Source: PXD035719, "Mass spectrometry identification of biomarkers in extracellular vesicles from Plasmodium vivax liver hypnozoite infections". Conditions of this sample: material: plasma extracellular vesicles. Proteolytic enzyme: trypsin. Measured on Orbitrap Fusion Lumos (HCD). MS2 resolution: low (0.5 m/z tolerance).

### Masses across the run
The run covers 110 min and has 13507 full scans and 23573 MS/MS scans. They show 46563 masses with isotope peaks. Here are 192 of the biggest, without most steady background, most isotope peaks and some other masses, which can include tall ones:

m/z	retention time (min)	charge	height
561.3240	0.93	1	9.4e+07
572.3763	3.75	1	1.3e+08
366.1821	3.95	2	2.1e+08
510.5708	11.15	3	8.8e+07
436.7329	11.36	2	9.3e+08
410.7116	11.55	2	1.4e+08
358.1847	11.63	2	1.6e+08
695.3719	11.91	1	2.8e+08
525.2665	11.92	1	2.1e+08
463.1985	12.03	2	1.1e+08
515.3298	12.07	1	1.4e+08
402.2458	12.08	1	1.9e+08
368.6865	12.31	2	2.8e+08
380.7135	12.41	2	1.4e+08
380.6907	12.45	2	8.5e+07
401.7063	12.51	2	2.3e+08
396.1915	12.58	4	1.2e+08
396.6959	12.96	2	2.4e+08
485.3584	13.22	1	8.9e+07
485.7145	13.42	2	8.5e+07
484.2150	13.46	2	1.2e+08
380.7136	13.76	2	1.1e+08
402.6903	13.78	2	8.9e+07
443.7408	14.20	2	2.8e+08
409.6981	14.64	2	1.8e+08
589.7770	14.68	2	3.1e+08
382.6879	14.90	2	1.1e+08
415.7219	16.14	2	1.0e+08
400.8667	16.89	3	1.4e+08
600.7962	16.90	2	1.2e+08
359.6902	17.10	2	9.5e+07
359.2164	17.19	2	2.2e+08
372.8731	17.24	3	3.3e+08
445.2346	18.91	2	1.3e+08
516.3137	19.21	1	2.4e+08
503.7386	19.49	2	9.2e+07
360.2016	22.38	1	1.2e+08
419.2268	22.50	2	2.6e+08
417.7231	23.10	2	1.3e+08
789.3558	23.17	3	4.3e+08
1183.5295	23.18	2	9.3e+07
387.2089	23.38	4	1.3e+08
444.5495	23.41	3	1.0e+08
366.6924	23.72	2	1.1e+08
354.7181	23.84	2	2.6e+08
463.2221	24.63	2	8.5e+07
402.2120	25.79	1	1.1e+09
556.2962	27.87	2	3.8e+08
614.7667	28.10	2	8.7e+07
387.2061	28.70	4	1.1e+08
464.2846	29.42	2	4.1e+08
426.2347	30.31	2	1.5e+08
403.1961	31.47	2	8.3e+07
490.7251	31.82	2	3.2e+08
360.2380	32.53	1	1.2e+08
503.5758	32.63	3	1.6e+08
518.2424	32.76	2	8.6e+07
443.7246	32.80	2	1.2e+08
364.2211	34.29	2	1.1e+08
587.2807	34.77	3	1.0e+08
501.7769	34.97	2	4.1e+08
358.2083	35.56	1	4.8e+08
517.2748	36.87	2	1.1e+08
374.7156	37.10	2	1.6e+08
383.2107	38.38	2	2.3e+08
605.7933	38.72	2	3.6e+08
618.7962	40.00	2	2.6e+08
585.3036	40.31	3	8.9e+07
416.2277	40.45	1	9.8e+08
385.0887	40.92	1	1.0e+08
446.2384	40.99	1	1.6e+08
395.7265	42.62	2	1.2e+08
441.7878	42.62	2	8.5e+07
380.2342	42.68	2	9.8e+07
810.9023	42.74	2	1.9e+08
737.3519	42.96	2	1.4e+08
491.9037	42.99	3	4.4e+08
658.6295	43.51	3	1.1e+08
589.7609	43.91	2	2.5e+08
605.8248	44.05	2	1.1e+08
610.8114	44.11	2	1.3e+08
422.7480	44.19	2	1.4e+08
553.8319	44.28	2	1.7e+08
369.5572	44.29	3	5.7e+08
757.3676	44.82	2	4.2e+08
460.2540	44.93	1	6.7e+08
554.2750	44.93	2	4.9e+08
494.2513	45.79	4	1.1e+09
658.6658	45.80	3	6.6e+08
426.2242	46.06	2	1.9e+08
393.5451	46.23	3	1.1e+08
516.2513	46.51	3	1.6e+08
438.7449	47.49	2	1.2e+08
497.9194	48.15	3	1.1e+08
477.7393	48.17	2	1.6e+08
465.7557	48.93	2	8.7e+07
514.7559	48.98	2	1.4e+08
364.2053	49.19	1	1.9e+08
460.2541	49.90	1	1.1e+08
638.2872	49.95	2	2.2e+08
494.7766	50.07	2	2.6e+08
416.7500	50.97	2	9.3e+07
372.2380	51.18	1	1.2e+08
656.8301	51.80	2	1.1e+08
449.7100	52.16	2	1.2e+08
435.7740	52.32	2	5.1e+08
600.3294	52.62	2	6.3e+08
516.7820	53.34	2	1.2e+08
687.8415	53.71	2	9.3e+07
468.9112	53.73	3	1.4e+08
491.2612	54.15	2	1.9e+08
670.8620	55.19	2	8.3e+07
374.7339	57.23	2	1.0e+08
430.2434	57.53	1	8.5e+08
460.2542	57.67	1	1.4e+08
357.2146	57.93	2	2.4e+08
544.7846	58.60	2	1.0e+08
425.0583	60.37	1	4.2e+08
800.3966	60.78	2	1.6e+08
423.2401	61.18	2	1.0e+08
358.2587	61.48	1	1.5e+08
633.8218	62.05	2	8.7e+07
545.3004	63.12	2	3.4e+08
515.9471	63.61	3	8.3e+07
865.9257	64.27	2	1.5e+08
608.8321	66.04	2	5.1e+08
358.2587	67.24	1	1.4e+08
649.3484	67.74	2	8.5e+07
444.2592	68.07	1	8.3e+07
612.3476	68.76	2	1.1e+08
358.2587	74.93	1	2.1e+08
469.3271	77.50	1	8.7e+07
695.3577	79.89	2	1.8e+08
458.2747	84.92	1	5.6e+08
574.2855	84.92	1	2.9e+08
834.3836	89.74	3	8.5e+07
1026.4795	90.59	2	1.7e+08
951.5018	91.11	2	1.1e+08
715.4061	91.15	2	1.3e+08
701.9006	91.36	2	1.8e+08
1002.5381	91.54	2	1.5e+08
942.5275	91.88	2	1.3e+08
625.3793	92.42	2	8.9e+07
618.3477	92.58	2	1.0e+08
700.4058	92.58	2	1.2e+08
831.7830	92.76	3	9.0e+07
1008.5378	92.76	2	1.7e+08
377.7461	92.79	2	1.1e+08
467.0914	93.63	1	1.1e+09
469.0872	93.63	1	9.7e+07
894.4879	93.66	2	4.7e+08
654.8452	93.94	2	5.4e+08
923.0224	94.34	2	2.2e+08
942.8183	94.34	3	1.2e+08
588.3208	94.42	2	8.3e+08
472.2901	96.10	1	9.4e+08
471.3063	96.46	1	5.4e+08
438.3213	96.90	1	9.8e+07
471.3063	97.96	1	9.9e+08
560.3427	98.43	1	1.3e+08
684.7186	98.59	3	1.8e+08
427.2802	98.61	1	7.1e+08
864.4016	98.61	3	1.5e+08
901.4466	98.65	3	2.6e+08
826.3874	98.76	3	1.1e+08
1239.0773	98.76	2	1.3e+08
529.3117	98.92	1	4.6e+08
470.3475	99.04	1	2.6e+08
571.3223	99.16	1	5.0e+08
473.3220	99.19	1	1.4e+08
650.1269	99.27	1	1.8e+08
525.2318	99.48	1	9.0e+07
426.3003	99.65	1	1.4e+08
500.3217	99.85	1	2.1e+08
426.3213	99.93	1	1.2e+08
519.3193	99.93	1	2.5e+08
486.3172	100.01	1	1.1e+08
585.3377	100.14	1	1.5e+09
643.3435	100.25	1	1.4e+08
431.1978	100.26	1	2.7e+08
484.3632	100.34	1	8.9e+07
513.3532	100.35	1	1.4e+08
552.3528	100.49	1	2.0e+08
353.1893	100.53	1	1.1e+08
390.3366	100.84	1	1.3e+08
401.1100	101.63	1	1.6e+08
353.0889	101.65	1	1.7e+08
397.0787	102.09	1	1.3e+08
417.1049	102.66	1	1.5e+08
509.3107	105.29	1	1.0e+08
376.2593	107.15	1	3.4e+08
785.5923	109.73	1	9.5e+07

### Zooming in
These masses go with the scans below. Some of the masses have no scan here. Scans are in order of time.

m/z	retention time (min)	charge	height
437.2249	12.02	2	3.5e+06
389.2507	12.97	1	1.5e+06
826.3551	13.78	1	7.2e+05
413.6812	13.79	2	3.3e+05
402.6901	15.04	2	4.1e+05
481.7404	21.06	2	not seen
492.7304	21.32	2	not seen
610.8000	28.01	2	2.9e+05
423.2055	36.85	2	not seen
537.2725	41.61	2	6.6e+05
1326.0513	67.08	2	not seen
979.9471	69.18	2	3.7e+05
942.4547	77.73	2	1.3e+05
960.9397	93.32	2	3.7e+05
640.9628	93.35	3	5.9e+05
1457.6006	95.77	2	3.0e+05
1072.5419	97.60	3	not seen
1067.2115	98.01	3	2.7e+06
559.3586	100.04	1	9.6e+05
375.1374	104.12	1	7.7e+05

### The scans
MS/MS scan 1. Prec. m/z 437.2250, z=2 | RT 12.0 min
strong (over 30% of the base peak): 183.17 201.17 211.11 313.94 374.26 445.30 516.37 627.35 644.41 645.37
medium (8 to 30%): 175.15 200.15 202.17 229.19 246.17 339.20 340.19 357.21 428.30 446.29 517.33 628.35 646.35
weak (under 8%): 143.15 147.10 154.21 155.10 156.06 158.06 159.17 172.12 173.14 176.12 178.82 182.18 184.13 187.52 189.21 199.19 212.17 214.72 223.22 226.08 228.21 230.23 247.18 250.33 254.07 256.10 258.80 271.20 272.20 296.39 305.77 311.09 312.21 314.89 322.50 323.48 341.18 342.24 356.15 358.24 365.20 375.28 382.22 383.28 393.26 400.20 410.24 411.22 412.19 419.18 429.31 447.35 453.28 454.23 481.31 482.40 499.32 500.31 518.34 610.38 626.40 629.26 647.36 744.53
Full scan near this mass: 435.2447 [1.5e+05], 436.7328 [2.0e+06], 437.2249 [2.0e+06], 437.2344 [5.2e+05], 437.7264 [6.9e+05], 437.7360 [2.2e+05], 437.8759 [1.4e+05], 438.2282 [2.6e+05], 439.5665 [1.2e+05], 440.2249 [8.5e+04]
Match: EVQ[Deamidated]AAQAR
Estimated confidence: probable, 90%
Other candidates: nothing close
Ion assignments: 175.15 y1 | 246.17 y2 | 374.26 y3 | 445.30 y4 | 223.22 y4^2 | 516.37 y5 | 645.37 y6 | 744.53 y7 | 229.19 b2 | 358.24 b3 | 228.21 y2-18 | 357.21 y3-17 | 499.32 y5-17 | 211.11 b2-18 | 411.22 b4-18 | 610.38 b6-18 | 201.17 a2 | 375.28 y3 iso1 | 446.29 y4 iso1 | 517.33 y5 iso1 | 646.35 y6 iso1

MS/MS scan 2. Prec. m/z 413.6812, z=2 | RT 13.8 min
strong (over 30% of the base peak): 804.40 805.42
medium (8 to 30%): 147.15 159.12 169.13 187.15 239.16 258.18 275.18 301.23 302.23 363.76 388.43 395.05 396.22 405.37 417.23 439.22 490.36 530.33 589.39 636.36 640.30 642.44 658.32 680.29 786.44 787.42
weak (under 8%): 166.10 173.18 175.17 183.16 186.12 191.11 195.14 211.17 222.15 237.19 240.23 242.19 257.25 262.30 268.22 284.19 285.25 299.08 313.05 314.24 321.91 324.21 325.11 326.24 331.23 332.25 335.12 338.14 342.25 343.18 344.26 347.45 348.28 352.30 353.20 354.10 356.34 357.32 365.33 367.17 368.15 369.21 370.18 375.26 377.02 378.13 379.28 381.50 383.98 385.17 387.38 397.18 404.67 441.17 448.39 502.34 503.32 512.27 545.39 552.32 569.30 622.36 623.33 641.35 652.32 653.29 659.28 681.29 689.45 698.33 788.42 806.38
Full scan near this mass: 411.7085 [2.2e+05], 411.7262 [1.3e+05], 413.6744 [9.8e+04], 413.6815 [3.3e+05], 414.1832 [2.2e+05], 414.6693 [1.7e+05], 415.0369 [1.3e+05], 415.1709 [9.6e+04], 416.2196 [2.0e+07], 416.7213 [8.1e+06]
Match: DADDLQK plus a sodium ion in place of a proton (+21.982 Da), site not determined
Estimated confidence: probable, 90%
Other candidates: nothing close
Ion assignments: 147.15 y1 | 275.18 y2 | 388.43 y3 | 640.30 y5 | 187.15 b2 | 439.22 b4 | 552.32 b5 | 680.29 b6 | 257.25 y2-18 | 258.18 y2-17 | 622.36 y5-18 | 623.33 y5-17 | 169.13 b2-18 | 284.19 b3-18 | 159.12 a2 | 641.35 y5 iso1

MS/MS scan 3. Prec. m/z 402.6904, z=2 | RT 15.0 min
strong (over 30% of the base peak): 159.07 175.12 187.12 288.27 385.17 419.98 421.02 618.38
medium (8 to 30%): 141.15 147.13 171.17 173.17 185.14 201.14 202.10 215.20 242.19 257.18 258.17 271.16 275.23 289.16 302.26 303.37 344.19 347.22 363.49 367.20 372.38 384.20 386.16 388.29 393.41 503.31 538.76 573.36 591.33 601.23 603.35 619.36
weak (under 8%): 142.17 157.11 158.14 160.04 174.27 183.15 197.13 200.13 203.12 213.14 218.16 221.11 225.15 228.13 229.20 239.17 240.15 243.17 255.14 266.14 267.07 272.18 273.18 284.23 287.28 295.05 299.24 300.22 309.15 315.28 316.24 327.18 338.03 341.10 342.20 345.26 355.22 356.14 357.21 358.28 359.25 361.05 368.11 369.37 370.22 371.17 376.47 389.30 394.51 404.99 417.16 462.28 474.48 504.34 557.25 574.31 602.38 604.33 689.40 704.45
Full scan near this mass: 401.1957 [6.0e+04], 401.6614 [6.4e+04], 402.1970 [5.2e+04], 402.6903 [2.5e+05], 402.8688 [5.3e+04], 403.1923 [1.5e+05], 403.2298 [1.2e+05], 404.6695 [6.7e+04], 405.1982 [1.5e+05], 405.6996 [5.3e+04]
Relative to scan 2, this peptide measures about 21.98 Da lighter. The peaks in common include that scan's b2, y1, y2 and y3. Moved by the same mass: scan 2's b4 to 417.16, y5 to 618.38.
Match: DADDLQK
Estimated confidence: secure, 98%
Other candidates: nothing close
Ion assignments: 147.13 y1 | 275.23 y2 | 388.29 y3 | 503.31 y4 | 618.38 y5 | 689.40 y6 | 187.12 b2 | 302.26 b3 | 417.16 b4 | 257.18 y2-18 | 258.17 y2-17 | 159.07 a2 | 504.34 y4 iso1 | 619.36 y5 iso1

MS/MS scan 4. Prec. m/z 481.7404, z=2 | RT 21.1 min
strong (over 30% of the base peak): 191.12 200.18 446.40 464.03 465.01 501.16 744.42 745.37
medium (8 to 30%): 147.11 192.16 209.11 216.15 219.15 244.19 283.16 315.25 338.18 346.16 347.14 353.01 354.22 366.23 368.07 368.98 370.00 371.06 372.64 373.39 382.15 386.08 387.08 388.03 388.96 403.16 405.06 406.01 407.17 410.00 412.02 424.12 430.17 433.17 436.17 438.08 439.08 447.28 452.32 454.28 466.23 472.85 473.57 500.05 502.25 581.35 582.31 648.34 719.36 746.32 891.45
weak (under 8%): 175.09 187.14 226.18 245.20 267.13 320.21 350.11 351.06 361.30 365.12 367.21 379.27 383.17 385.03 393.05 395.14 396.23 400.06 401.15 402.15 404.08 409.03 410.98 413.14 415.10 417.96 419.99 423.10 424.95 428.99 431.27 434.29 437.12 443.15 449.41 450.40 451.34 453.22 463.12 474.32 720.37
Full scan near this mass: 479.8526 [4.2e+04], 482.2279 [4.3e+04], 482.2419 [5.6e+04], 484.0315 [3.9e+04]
Match: AFYEHAPK
Estimated confidence: secure, 99%
Other candidates: nothing close
Ion assignments: 147.11 y1 | 244.19 y2 | 315.25 y3 | 452.32 y4 | 581.35 y5 | 744.42 y6 | 891.45 y7 | 446.40 y7^2 | 219.15 b2 | 382.15 b3 | 648.34 b5 | 719.36 b6 | 226.18 y2-18 | 191.12 a2 | 354.22 a3 | 472.85 prec-18^2 | 453.22 y4 iso1 | 582.31 y5 iso1 | 745.37 y6 iso1

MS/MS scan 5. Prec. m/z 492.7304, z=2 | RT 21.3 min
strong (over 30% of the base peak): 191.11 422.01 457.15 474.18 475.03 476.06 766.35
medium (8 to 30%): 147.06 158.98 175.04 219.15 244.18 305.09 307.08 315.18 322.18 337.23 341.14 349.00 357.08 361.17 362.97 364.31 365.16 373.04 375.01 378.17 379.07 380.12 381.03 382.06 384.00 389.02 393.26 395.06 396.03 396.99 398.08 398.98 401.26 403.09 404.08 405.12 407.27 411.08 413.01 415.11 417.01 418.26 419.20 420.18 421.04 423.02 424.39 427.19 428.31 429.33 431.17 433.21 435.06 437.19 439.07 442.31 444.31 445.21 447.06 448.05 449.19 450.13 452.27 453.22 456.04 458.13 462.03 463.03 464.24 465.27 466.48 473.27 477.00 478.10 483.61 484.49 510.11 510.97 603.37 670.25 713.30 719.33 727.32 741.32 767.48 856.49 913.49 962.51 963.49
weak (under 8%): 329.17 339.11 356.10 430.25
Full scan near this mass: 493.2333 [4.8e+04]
Compared with scan 4, this peptide measures about 21.98 Da heavier. Shared peaks include that scan's b2, y1, y2, y3 and y4. Shifted by that mass: scan 4's b5 to 670.25, b6 to 741.32, y5 to 603.37, y6 to 766.35, y7 to 913.49.
Match: AFYEHAPK, carrying a sodium ion in place of a proton (+21.982 Da) at an undetermined site
Estimated confidence: probable, 90%
Other candidates: nothing close
Ion assignments: 147.06 y1 | 244.18 y2 | 315.18 y3 | 452.27 y4 | 603.37 y5 | 766.35 y6 | 913.49 y7 | 457.15 y7^2 | 219.15 b2 | 670.25 b5 | 741.32 b6 | 191.11 a2 | 767.48 y6 iso1

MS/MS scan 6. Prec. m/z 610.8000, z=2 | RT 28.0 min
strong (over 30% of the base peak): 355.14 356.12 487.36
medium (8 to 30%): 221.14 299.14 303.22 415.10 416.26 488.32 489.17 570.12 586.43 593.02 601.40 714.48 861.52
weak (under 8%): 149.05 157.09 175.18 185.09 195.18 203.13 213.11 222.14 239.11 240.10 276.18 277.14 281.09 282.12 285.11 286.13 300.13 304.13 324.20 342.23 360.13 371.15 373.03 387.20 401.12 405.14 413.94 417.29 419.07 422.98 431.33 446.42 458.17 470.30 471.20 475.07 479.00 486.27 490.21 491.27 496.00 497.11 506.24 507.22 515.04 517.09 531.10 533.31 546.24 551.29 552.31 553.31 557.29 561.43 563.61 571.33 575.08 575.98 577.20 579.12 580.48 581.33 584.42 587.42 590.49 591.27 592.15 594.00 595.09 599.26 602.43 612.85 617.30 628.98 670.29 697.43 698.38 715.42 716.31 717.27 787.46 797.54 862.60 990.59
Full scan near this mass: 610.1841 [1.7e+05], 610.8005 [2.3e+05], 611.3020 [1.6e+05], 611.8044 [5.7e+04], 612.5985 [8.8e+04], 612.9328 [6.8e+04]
Match: ETEM[Oxidation]QVAIQR
Estimated confidence: secure, 99%
Other candidates: nothing close
Ion assignments: 175.18 y1 | 303.22 y2 | 416.26 y3 | 487.36 y4 | 586.43 y5 | 714.48 y6 | 861.52 y7 | 990.59 y8 | 360.13 b3 | 470.30 y4-17 | 697.43 y6-17 | 213.11 b2-18 | 342.23 b3-18 | 617.30 b5-18 | 716.31 b6-18 | 787.46 b7-18 | 203.13 a2 | 417.29 y3 iso1 | 488.32 y4 iso1 | 587.42 y5 iso1 | 715.42 y6 iso1 | 862.60 y7 iso1

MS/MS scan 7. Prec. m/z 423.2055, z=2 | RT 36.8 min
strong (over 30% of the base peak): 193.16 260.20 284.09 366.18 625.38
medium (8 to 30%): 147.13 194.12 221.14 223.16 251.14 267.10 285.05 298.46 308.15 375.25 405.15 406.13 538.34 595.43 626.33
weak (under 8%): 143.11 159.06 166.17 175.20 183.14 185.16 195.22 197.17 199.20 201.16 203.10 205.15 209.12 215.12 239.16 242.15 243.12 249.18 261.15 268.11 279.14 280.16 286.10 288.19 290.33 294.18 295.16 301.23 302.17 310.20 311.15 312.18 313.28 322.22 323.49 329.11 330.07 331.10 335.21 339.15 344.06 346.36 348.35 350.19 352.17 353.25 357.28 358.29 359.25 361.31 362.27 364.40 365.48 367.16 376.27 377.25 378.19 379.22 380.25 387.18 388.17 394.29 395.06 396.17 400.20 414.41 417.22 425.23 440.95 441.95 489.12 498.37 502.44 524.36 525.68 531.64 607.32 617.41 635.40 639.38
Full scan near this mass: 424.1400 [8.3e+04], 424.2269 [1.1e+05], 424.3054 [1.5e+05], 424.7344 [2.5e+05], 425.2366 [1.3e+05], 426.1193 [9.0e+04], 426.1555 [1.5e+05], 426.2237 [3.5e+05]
Match: GYSYDLK
Estimated confidence: probable, 90%
Other candidates: nothing close
Ion assignments: 147.13 y1 | 260.20 y2 | 375.25 y3 | 538.34 y4 | 625.38 y5 | 221.14 b2 | 308.15 b3 | 607.32 y5-18 | 203.10 b2-18 | 193.16 a2 | 376.27 y3 iso1 | 626.33 y5 iso1

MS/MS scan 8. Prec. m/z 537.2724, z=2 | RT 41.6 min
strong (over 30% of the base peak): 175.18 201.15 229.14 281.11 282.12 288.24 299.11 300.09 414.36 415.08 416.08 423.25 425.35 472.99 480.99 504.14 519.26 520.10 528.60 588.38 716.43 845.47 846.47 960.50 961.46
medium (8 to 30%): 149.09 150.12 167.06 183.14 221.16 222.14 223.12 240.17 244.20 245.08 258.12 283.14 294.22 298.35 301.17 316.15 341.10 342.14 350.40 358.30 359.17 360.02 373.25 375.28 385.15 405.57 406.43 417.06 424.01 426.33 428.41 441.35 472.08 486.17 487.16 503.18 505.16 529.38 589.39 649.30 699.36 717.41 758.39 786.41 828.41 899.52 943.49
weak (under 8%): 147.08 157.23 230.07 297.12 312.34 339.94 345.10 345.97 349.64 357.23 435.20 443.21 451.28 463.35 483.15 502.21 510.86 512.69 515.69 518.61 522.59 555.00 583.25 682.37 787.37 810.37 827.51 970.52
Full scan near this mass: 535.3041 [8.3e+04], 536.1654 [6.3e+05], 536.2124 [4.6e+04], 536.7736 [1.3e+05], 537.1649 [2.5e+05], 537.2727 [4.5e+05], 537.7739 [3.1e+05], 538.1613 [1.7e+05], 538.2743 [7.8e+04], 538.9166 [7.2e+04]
Match: LDEQYHIR
Estimated confidence: secure, 99%
Other candidates: nothing close
Ion assignments: 175.18 y1 | 288.24 y2 | 425.35 y3 | 588.38 y4 | 716.43 y5 | 845.47 y6 | 423.25 y6^2 | 960.50 y7 | 480.99 y7^2 | 229.14 b2 | 358.30 b3 | 486.17 b4 | 649.30 b5 | 786.41 b6 | 899.52 b7 | 157.23 y1-18 | 699.36 y5-17 | 827.51 y6-18 | 828.41 y6-17 | 943.49 y7-17 | 201.15 a2 | 758.39 a6 | 528.60 prec-18^2 | 426.33 y3 iso1 | 589.39 y4 iso1 | 717.41 y5 iso1 | 787.37 b6 iso1 | 846.47 y6 iso1 | 961.46 y7 iso1

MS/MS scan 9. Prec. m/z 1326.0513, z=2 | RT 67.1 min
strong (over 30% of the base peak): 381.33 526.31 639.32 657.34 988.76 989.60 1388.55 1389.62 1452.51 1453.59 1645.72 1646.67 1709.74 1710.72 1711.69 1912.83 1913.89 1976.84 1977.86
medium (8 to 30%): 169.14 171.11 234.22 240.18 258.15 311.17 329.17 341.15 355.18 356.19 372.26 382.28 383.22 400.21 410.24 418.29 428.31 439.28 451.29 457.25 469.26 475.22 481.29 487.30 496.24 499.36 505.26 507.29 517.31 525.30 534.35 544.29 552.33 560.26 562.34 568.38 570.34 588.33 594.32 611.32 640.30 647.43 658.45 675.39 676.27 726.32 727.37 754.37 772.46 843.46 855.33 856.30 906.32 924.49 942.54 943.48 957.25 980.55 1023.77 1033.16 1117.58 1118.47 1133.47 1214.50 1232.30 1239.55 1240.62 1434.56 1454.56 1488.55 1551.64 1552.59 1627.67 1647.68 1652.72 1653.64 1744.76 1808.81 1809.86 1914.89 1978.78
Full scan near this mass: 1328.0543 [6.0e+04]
Match: GISTSAASPAVGTVGM[Dioxidation]DM[Oxidation]DEDDDFSK
Estimated confidence: probable, 90%
Other candidates: nothing close
Ion assignments: 234.22 y2 | 381.33 y3 | 496.24 y4 | 611.32 y5 | 726.32 y6 | 1117.58 y9 | 1452.51 y12 | 1551.64 y13 | 1652.72 y14 | 1709.74 y15 | 1808.81 y16 | 1976.84 y18 | 988.76 y18^2 | 171.11 b2 | 258.15 b3 | 517.31 b6 | 588.33 b7 | 675.39 b8 | 772.46 b9 | 843.46 b10 | 942.54 b11 | 594.32 y5-17 | 1214.50 y10-18 | 1434.56 y12-18 | 240.18 b3-18 | 341.15 b4-18 | 428.31 b5-18 | 499.36 b6-18 | 570.34 b7-18 | 657.34 b8-18 | 754.37 b9-18 | 924.49 b11-18 | 418.29 a5 | 560.26 a7 | 647.43 a8 | 855.33 y7 or y15^2 | 658.45 b8-18 iso1 | 676.27 b8 iso1 | 727.37 y6 iso1 | 1118.47 y9 iso1 | 1453.59 y12 iso1 | 1552.59 y13 iso1 | 1653.64 y14 iso1 | 1710.72 y15 iso1 | 1809.86 y16 iso1 | 1977.86 y18 iso1

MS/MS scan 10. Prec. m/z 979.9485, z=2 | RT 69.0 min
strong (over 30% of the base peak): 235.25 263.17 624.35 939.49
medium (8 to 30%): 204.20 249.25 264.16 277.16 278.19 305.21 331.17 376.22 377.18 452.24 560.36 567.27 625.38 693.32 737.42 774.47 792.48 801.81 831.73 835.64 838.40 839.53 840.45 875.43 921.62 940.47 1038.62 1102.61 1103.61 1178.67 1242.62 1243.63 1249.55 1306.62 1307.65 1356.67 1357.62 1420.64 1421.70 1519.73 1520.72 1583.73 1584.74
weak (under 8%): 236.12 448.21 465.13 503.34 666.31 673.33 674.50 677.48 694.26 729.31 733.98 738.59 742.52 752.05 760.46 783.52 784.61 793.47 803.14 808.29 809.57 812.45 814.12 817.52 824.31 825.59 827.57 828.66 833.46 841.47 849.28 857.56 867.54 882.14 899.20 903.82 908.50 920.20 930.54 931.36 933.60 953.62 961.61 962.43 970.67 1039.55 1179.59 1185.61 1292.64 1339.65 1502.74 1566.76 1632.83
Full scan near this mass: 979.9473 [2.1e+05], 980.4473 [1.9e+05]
Match: VYIYNGM[Oxidation]YTTLGDM[Oxidation]TGK
Estimated confidence: secure, 99%
Other candidates: nothing close
Ion assignments: 204.20 y2 | 305.21 y3 | 452.24 y4 | 567.27 y5 | 624.35 y6 | 737.42 y7 | 838.40 y8 | 939.49 y9 | 1102.61 y10 | 1249.55 y11 | 1306.62 y12 | 1420.64 y13 | 1583.73 y14 | 792.48 y14^2 | 930.54 y16^2 | 263.17 b2 | 376.22 b3 | 857.56 b7 | 1566.76 y14-17 | 693.32 b6-17 | 235.25 a2 | 921.62 y16-18^2 or y9-18 | 377.18 b3 iso1 | 738.59 y7 iso1 | 839.53 y8 iso1 | 940.47 y9 iso1 | 1103.61 y10 iso1 | 1307.65 y12 iso1 | 1421.70 y13 iso1 | 1584.74 y14 iso1

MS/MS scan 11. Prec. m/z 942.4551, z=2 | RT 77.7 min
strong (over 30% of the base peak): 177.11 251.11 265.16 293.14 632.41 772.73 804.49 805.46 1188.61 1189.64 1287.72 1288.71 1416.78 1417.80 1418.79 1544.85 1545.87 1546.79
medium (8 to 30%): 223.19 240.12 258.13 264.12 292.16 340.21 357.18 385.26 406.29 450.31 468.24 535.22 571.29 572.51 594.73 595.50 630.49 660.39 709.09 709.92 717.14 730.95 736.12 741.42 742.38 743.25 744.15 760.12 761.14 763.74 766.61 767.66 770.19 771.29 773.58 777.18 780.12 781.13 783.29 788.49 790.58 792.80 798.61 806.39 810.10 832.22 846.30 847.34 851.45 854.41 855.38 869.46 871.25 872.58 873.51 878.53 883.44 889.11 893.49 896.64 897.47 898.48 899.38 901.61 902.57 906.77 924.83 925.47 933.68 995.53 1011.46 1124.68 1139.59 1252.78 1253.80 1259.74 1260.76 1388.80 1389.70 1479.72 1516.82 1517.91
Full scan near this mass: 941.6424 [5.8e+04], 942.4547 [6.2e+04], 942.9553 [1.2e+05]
Match: YELELRPTGEVEQYSA
Estimated confidence: secure, 99%
Other candidates: nothing close
Ion assignments: 177.11 y2 | 340.21 y3 | 468.24 y4 | 293.14 b2 | 406.29 b3 | 535.22 b4 | 804.49 b6 | 901.61 b7 | 1188.61 b10 | 1287.72 b11 | 1416.78 b12 | 1544.85 b13 | 883.44 b7-18 | 265.16 a2 | 873.51 a7 | 1259.74 a11 | 1388.80 a12 | 1516.82 a13 | 933.68 prec-18^2 | 805.46 b6 iso1 | 1288.71 b11 iso1 | 1417.80 b12 iso1 | 1545.87 b13 iso1

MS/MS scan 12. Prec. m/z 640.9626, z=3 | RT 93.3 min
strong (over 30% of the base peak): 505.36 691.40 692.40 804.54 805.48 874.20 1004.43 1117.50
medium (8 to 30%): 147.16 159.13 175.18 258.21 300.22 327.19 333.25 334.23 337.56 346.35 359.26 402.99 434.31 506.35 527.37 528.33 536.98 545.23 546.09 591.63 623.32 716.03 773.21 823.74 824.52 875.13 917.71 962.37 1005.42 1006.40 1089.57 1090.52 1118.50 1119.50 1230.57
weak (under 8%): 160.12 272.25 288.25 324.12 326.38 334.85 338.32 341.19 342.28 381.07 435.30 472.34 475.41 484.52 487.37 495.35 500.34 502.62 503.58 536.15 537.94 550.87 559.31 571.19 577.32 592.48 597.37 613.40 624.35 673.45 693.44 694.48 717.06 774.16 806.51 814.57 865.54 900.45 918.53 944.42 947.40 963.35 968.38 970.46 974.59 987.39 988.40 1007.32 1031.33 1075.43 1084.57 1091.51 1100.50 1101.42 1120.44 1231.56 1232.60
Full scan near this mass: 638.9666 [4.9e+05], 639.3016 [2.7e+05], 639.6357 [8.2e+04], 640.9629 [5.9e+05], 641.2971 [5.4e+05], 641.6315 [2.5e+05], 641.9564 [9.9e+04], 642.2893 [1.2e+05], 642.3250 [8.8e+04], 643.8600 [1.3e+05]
Match: SSTTNGFDDGIIWATWK, carrying a sodium ion in place of a proton (+21.982 Da) at an undetermined site
Estimated confidence: probable, 90%
Other candidates: nothing close
Ion assignments: 147.16 y1 | 333.25 y2 | 434.31 y3 | 505.36 y4 | 691.40 y5 | 346.35 y5^2 | 804.54 y6 | 402.99 y6^2 | 974.59 y8 | 1089.57 y9 | 545.23 y9^2 | 716.03 y12^2 | 773.21 y13^2 | 823.74 y14^2 | 874.20 y15^2 | 175.18 b2 | 947.40 b9 | 1004.43 b10 | 1117.50 b11 | 559.31 b11^2 | 1230.57 b12 | 673.45 y5-18 | 258.21 b3-18 | 359.26 b4-18 | 987.39 b10-17 | 1100.50 b11-17 | 917.71 y16^2 or y7 | 159.13 imm. W | 435.30 y3 iso1 | 506.35 y4 iso1 | 692.40 y5 iso1 | 805.48 y6 iso1 | 1005.42 b10 iso1 | 1090.52 y9 iso1 | 1101.42 b11-17 iso1 | 1118.50 b11 iso1 | 1231.56 b12 iso1

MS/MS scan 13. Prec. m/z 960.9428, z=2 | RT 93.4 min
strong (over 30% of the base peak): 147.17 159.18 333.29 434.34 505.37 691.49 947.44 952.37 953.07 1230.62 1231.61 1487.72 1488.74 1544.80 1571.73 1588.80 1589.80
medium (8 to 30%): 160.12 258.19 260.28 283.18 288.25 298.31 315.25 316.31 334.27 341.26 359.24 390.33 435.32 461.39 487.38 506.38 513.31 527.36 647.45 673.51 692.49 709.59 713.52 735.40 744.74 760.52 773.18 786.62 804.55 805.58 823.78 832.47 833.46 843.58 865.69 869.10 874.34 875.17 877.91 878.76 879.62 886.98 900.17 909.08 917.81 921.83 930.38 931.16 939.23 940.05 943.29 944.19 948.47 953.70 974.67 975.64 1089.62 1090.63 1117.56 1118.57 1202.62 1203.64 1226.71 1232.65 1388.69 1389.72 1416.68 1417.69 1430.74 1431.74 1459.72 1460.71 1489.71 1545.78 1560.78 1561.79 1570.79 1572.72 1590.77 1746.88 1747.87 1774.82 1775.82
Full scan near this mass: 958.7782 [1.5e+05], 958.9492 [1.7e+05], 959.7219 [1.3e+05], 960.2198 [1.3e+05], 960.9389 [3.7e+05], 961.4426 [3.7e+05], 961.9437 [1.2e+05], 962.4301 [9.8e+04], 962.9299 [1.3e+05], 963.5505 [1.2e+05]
Same neutral mass as scan 12, at another charge and at about the same time. Shared peaks include scan 12's y2, y3, y4, y5, y6, y8, y9 and y13^2.
Match: SSTTNGFDDGIIWATWK and a sodium ion in place of a proton (+21.982 Da), position not fixed by the fragments
Estimated confidence: probable, 90%
Other candidates: nothing close
Ion assignments: 333.29 y2 | 434.34 y3 | 505.37 y4 | 691.49 y5 | 804.55 y6 | 974.67 y8 | 1089.62 y9 | 1226.71 y10 | 1430.74 y12 | 1544.80 y13 | 773.18 y13^2 | 1746.88 y15 | 832.47 b8 | 947.44 b9 | 1117.56 b11 | 1230.62 b12 | 1416.68 b13 | 1487.72 b14 | 1588.80 b15 | 1774.82 b16 | 315.25 y2-18 | 487.38 y4-18 | 258.19 b3-18 | 359.24 b4-18 | 930.38 b9-17 | 1570.79 b15-18 | 1571.73 b15-17 | 1202.62 a12 | 1388.69 a13 | 1459.72 a14 | 1560.78 a15 | 147.17 y1 or a2 | 917.81 y16^2 or y7 | 952.37 prec-18^2 | 159.18 imm. W | 435.32 y3 iso1 | 506.38 y4 iso1 | 692.49 y5 iso1 | 805.58 y6 iso1 | 833.46 b8 iso1 | 948.47 b9 iso1 | 975.64 y8 iso1 | 1090.63 y9 iso1 | 1118.57 b11 iso1 | 1231.61 b12 iso1 | 1417.69 b13 iso1 | 1431.74 y12 iso1 | 1488.74 b14 iso1 | 1545.78 y13 iso1 | 1572.72 b15-17 iso1 | 1589.80 b15 iso1 | 1747.87 y15 iso1 | 1775.82 b16 iso1

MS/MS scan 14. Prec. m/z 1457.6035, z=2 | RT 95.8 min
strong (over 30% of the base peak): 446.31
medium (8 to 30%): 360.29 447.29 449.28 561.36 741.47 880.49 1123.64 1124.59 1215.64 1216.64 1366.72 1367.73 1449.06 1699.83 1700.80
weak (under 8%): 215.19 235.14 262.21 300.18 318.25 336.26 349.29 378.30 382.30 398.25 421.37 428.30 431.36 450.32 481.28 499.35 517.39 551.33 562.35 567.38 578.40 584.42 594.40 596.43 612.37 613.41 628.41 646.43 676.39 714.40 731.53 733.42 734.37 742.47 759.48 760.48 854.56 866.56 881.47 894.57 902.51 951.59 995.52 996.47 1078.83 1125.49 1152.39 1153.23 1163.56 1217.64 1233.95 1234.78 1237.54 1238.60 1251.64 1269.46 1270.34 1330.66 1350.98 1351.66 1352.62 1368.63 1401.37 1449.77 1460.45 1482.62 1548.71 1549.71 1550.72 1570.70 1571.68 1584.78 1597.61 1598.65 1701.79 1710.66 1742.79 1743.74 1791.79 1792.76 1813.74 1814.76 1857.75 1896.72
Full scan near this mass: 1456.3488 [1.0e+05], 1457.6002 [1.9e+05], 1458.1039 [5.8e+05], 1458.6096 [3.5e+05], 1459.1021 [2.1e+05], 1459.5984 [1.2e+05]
Match: none found

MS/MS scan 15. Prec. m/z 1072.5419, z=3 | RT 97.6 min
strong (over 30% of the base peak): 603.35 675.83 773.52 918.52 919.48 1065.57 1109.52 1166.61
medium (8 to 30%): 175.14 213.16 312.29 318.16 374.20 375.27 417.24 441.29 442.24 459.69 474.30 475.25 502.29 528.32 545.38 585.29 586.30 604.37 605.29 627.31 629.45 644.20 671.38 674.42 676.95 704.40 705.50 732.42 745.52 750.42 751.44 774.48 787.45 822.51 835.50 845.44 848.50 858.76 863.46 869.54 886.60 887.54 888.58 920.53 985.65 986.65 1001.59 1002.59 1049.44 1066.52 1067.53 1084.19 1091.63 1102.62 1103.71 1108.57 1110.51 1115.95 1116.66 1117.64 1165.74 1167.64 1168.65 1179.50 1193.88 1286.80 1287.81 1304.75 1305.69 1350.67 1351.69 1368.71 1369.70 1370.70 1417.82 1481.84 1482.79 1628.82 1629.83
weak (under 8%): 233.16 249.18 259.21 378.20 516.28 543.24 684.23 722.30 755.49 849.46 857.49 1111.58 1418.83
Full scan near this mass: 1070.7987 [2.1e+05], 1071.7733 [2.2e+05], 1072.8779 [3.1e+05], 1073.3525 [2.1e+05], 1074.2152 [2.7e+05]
Match: VLVEQGFIVPEM[Oxidation]QTFLW[Dioxidation]TMPAFEVSLR
Estimated confidence: favoured, 75%
Other candidates: VLVEQGFIVPEM[Oxidation]QTFLWTM[Dioxidation]PAFEVSLR, outside chance, 10%
These differ only in where the modification sits.
Ion assignments (top candidate): 175.14 y1 | 375.27 y3 | 474.30 y4 | 603.35 y5 | 750.42 y6 | 918.52 y8 | 1049.44 y9 | 1368.71 y11 | 1481.84 y12 | 1628.82 y13 | 1115.95 y18^2 | 1165.74 y19^2 | 213.16 b2 | 312.29 b3 | 441.29 b4 | 773.52 b7 | 886.60 b8 | 985.65 b9 | 1084.19 b18^2 | 732.42 y6-18 | 516.28 y9-18^2 | 1350.67 y11-18 | 755.49 b7-18 | 869.54 b8-17 | 1065.57 b10-17 | 604.37 y5 iso1 | 751.44 y6 iso1 | 774.48 b7 iso1 | 887.54 b8 iso1 | 919.48 y8 iso1 | 986.65 b9 iso1 | 1066.52 b10-17 iso1 | 1369.70 y11 iso1 | 1482.79 y12 iso1 | 1629.83 y13 iso1

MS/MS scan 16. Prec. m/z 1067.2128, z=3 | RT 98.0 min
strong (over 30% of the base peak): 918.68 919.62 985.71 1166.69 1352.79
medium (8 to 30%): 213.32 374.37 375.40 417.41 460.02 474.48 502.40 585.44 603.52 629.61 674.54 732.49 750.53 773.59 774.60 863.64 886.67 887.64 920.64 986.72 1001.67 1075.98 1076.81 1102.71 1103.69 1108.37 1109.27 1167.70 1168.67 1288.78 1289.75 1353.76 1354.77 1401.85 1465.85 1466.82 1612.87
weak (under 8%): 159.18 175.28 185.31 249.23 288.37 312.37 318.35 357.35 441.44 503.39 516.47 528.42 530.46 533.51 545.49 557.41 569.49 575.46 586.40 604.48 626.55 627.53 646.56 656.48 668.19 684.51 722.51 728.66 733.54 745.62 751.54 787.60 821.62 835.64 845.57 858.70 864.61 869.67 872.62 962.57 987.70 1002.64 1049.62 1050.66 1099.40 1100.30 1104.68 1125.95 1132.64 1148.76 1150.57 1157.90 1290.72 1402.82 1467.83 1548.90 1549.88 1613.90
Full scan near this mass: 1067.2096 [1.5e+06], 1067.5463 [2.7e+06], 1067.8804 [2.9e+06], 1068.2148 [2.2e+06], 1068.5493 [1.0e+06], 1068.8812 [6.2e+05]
Match: VLVEQGFIVPEM[Oxidation]QTFLWTM[Oxidation]PAFEVSLR
Estimated confidence: secure, 98%
Other candidates: nothing close
Ion assignments: 175.28 y1 | 288.37 y2 | 375.40 y3 | 474.48 y4 | 603.52 y5 | 750.53 y6 | 821.62 y7 | 918.68 y8 | 460.02 y8^2 | 533.51 y9^2 | 1166.69 y10 | 1352.79 y11 | 1465.85 y12 | 1612.87 y13 | 1108.37 y18^2 | 1157.90 y19^2 | 213.32 b2 | 312.37 b3 | 441.44 b4 | 569.49 b5 | 626.55 b6 | 773.59 b7 | 886.67 b8 | 985.71 b9 | 357.35 y3-18 | 585.44 y5-18 | 732.49 y6-18 | 869.67 b8-17 | 185.31 a2 | 745.62 a7 | 858.70 a8 | 159.18 imm. W | 586.40 y5-18 iso1 | 604.48 y5 iso1 | 751.54 y6 iso1 | 774.60 b7 iso1 | 887.64 b8 iso1 | 919.62 y8 iso1 | 986.72 b9 iso1 | 1167.70 y10 iso1 | 1353.76 y11 iso1 | 1466.82 y12 iso1 | 1613.90 y13 iso1

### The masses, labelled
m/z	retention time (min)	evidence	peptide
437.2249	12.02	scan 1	EVQ[Deamidated]AAQAR
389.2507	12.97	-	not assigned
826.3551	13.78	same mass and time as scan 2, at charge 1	DADDLQK with a sodium ion in place of a proton (+21.982 Da); the site is not settled
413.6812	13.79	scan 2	DADDLQK with a sodium ion in place of a proton (+21.982 Da) (unlocalised)
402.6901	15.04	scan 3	DADDLQK
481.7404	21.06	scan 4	AFYEHAPK
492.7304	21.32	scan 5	AFYEHAPK plus a sodium ion in place of a proton (+21.982 Da), site not determined
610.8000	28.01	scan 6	ETEM[Oxidation]QVAIQR
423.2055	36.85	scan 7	GYSYDLK
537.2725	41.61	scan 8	LDEQYHIR
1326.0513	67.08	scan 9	GISTSAASPAVGTVGM[Dioxidation]DM[Oxidation]DEDDDFSK
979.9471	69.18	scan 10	VYIYNGM[Oxidation]YTTLGDM[Oxidation]TGK
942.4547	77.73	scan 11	YELELRPTGEVEQYSA
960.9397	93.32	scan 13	SSTTNGFDDGIIWATWK with a sodium ion in place of a proton (+21.982 Da) (unlocalised)
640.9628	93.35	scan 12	SSTTNGFDDGIIWATWK and a sodium ion in place of a proton (+21.982 Da), position not fixed by the fragments
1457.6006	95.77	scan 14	not assigned
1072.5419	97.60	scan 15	VLVEQGFIVPEM[Oxidation]QTFLW[Dioxidation]TMPAFEVSLR (site uncertain)
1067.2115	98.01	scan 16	VLVEQGFIVPEM[Oxidation]QTFLWTM[Oxidation]PAFEVSLR
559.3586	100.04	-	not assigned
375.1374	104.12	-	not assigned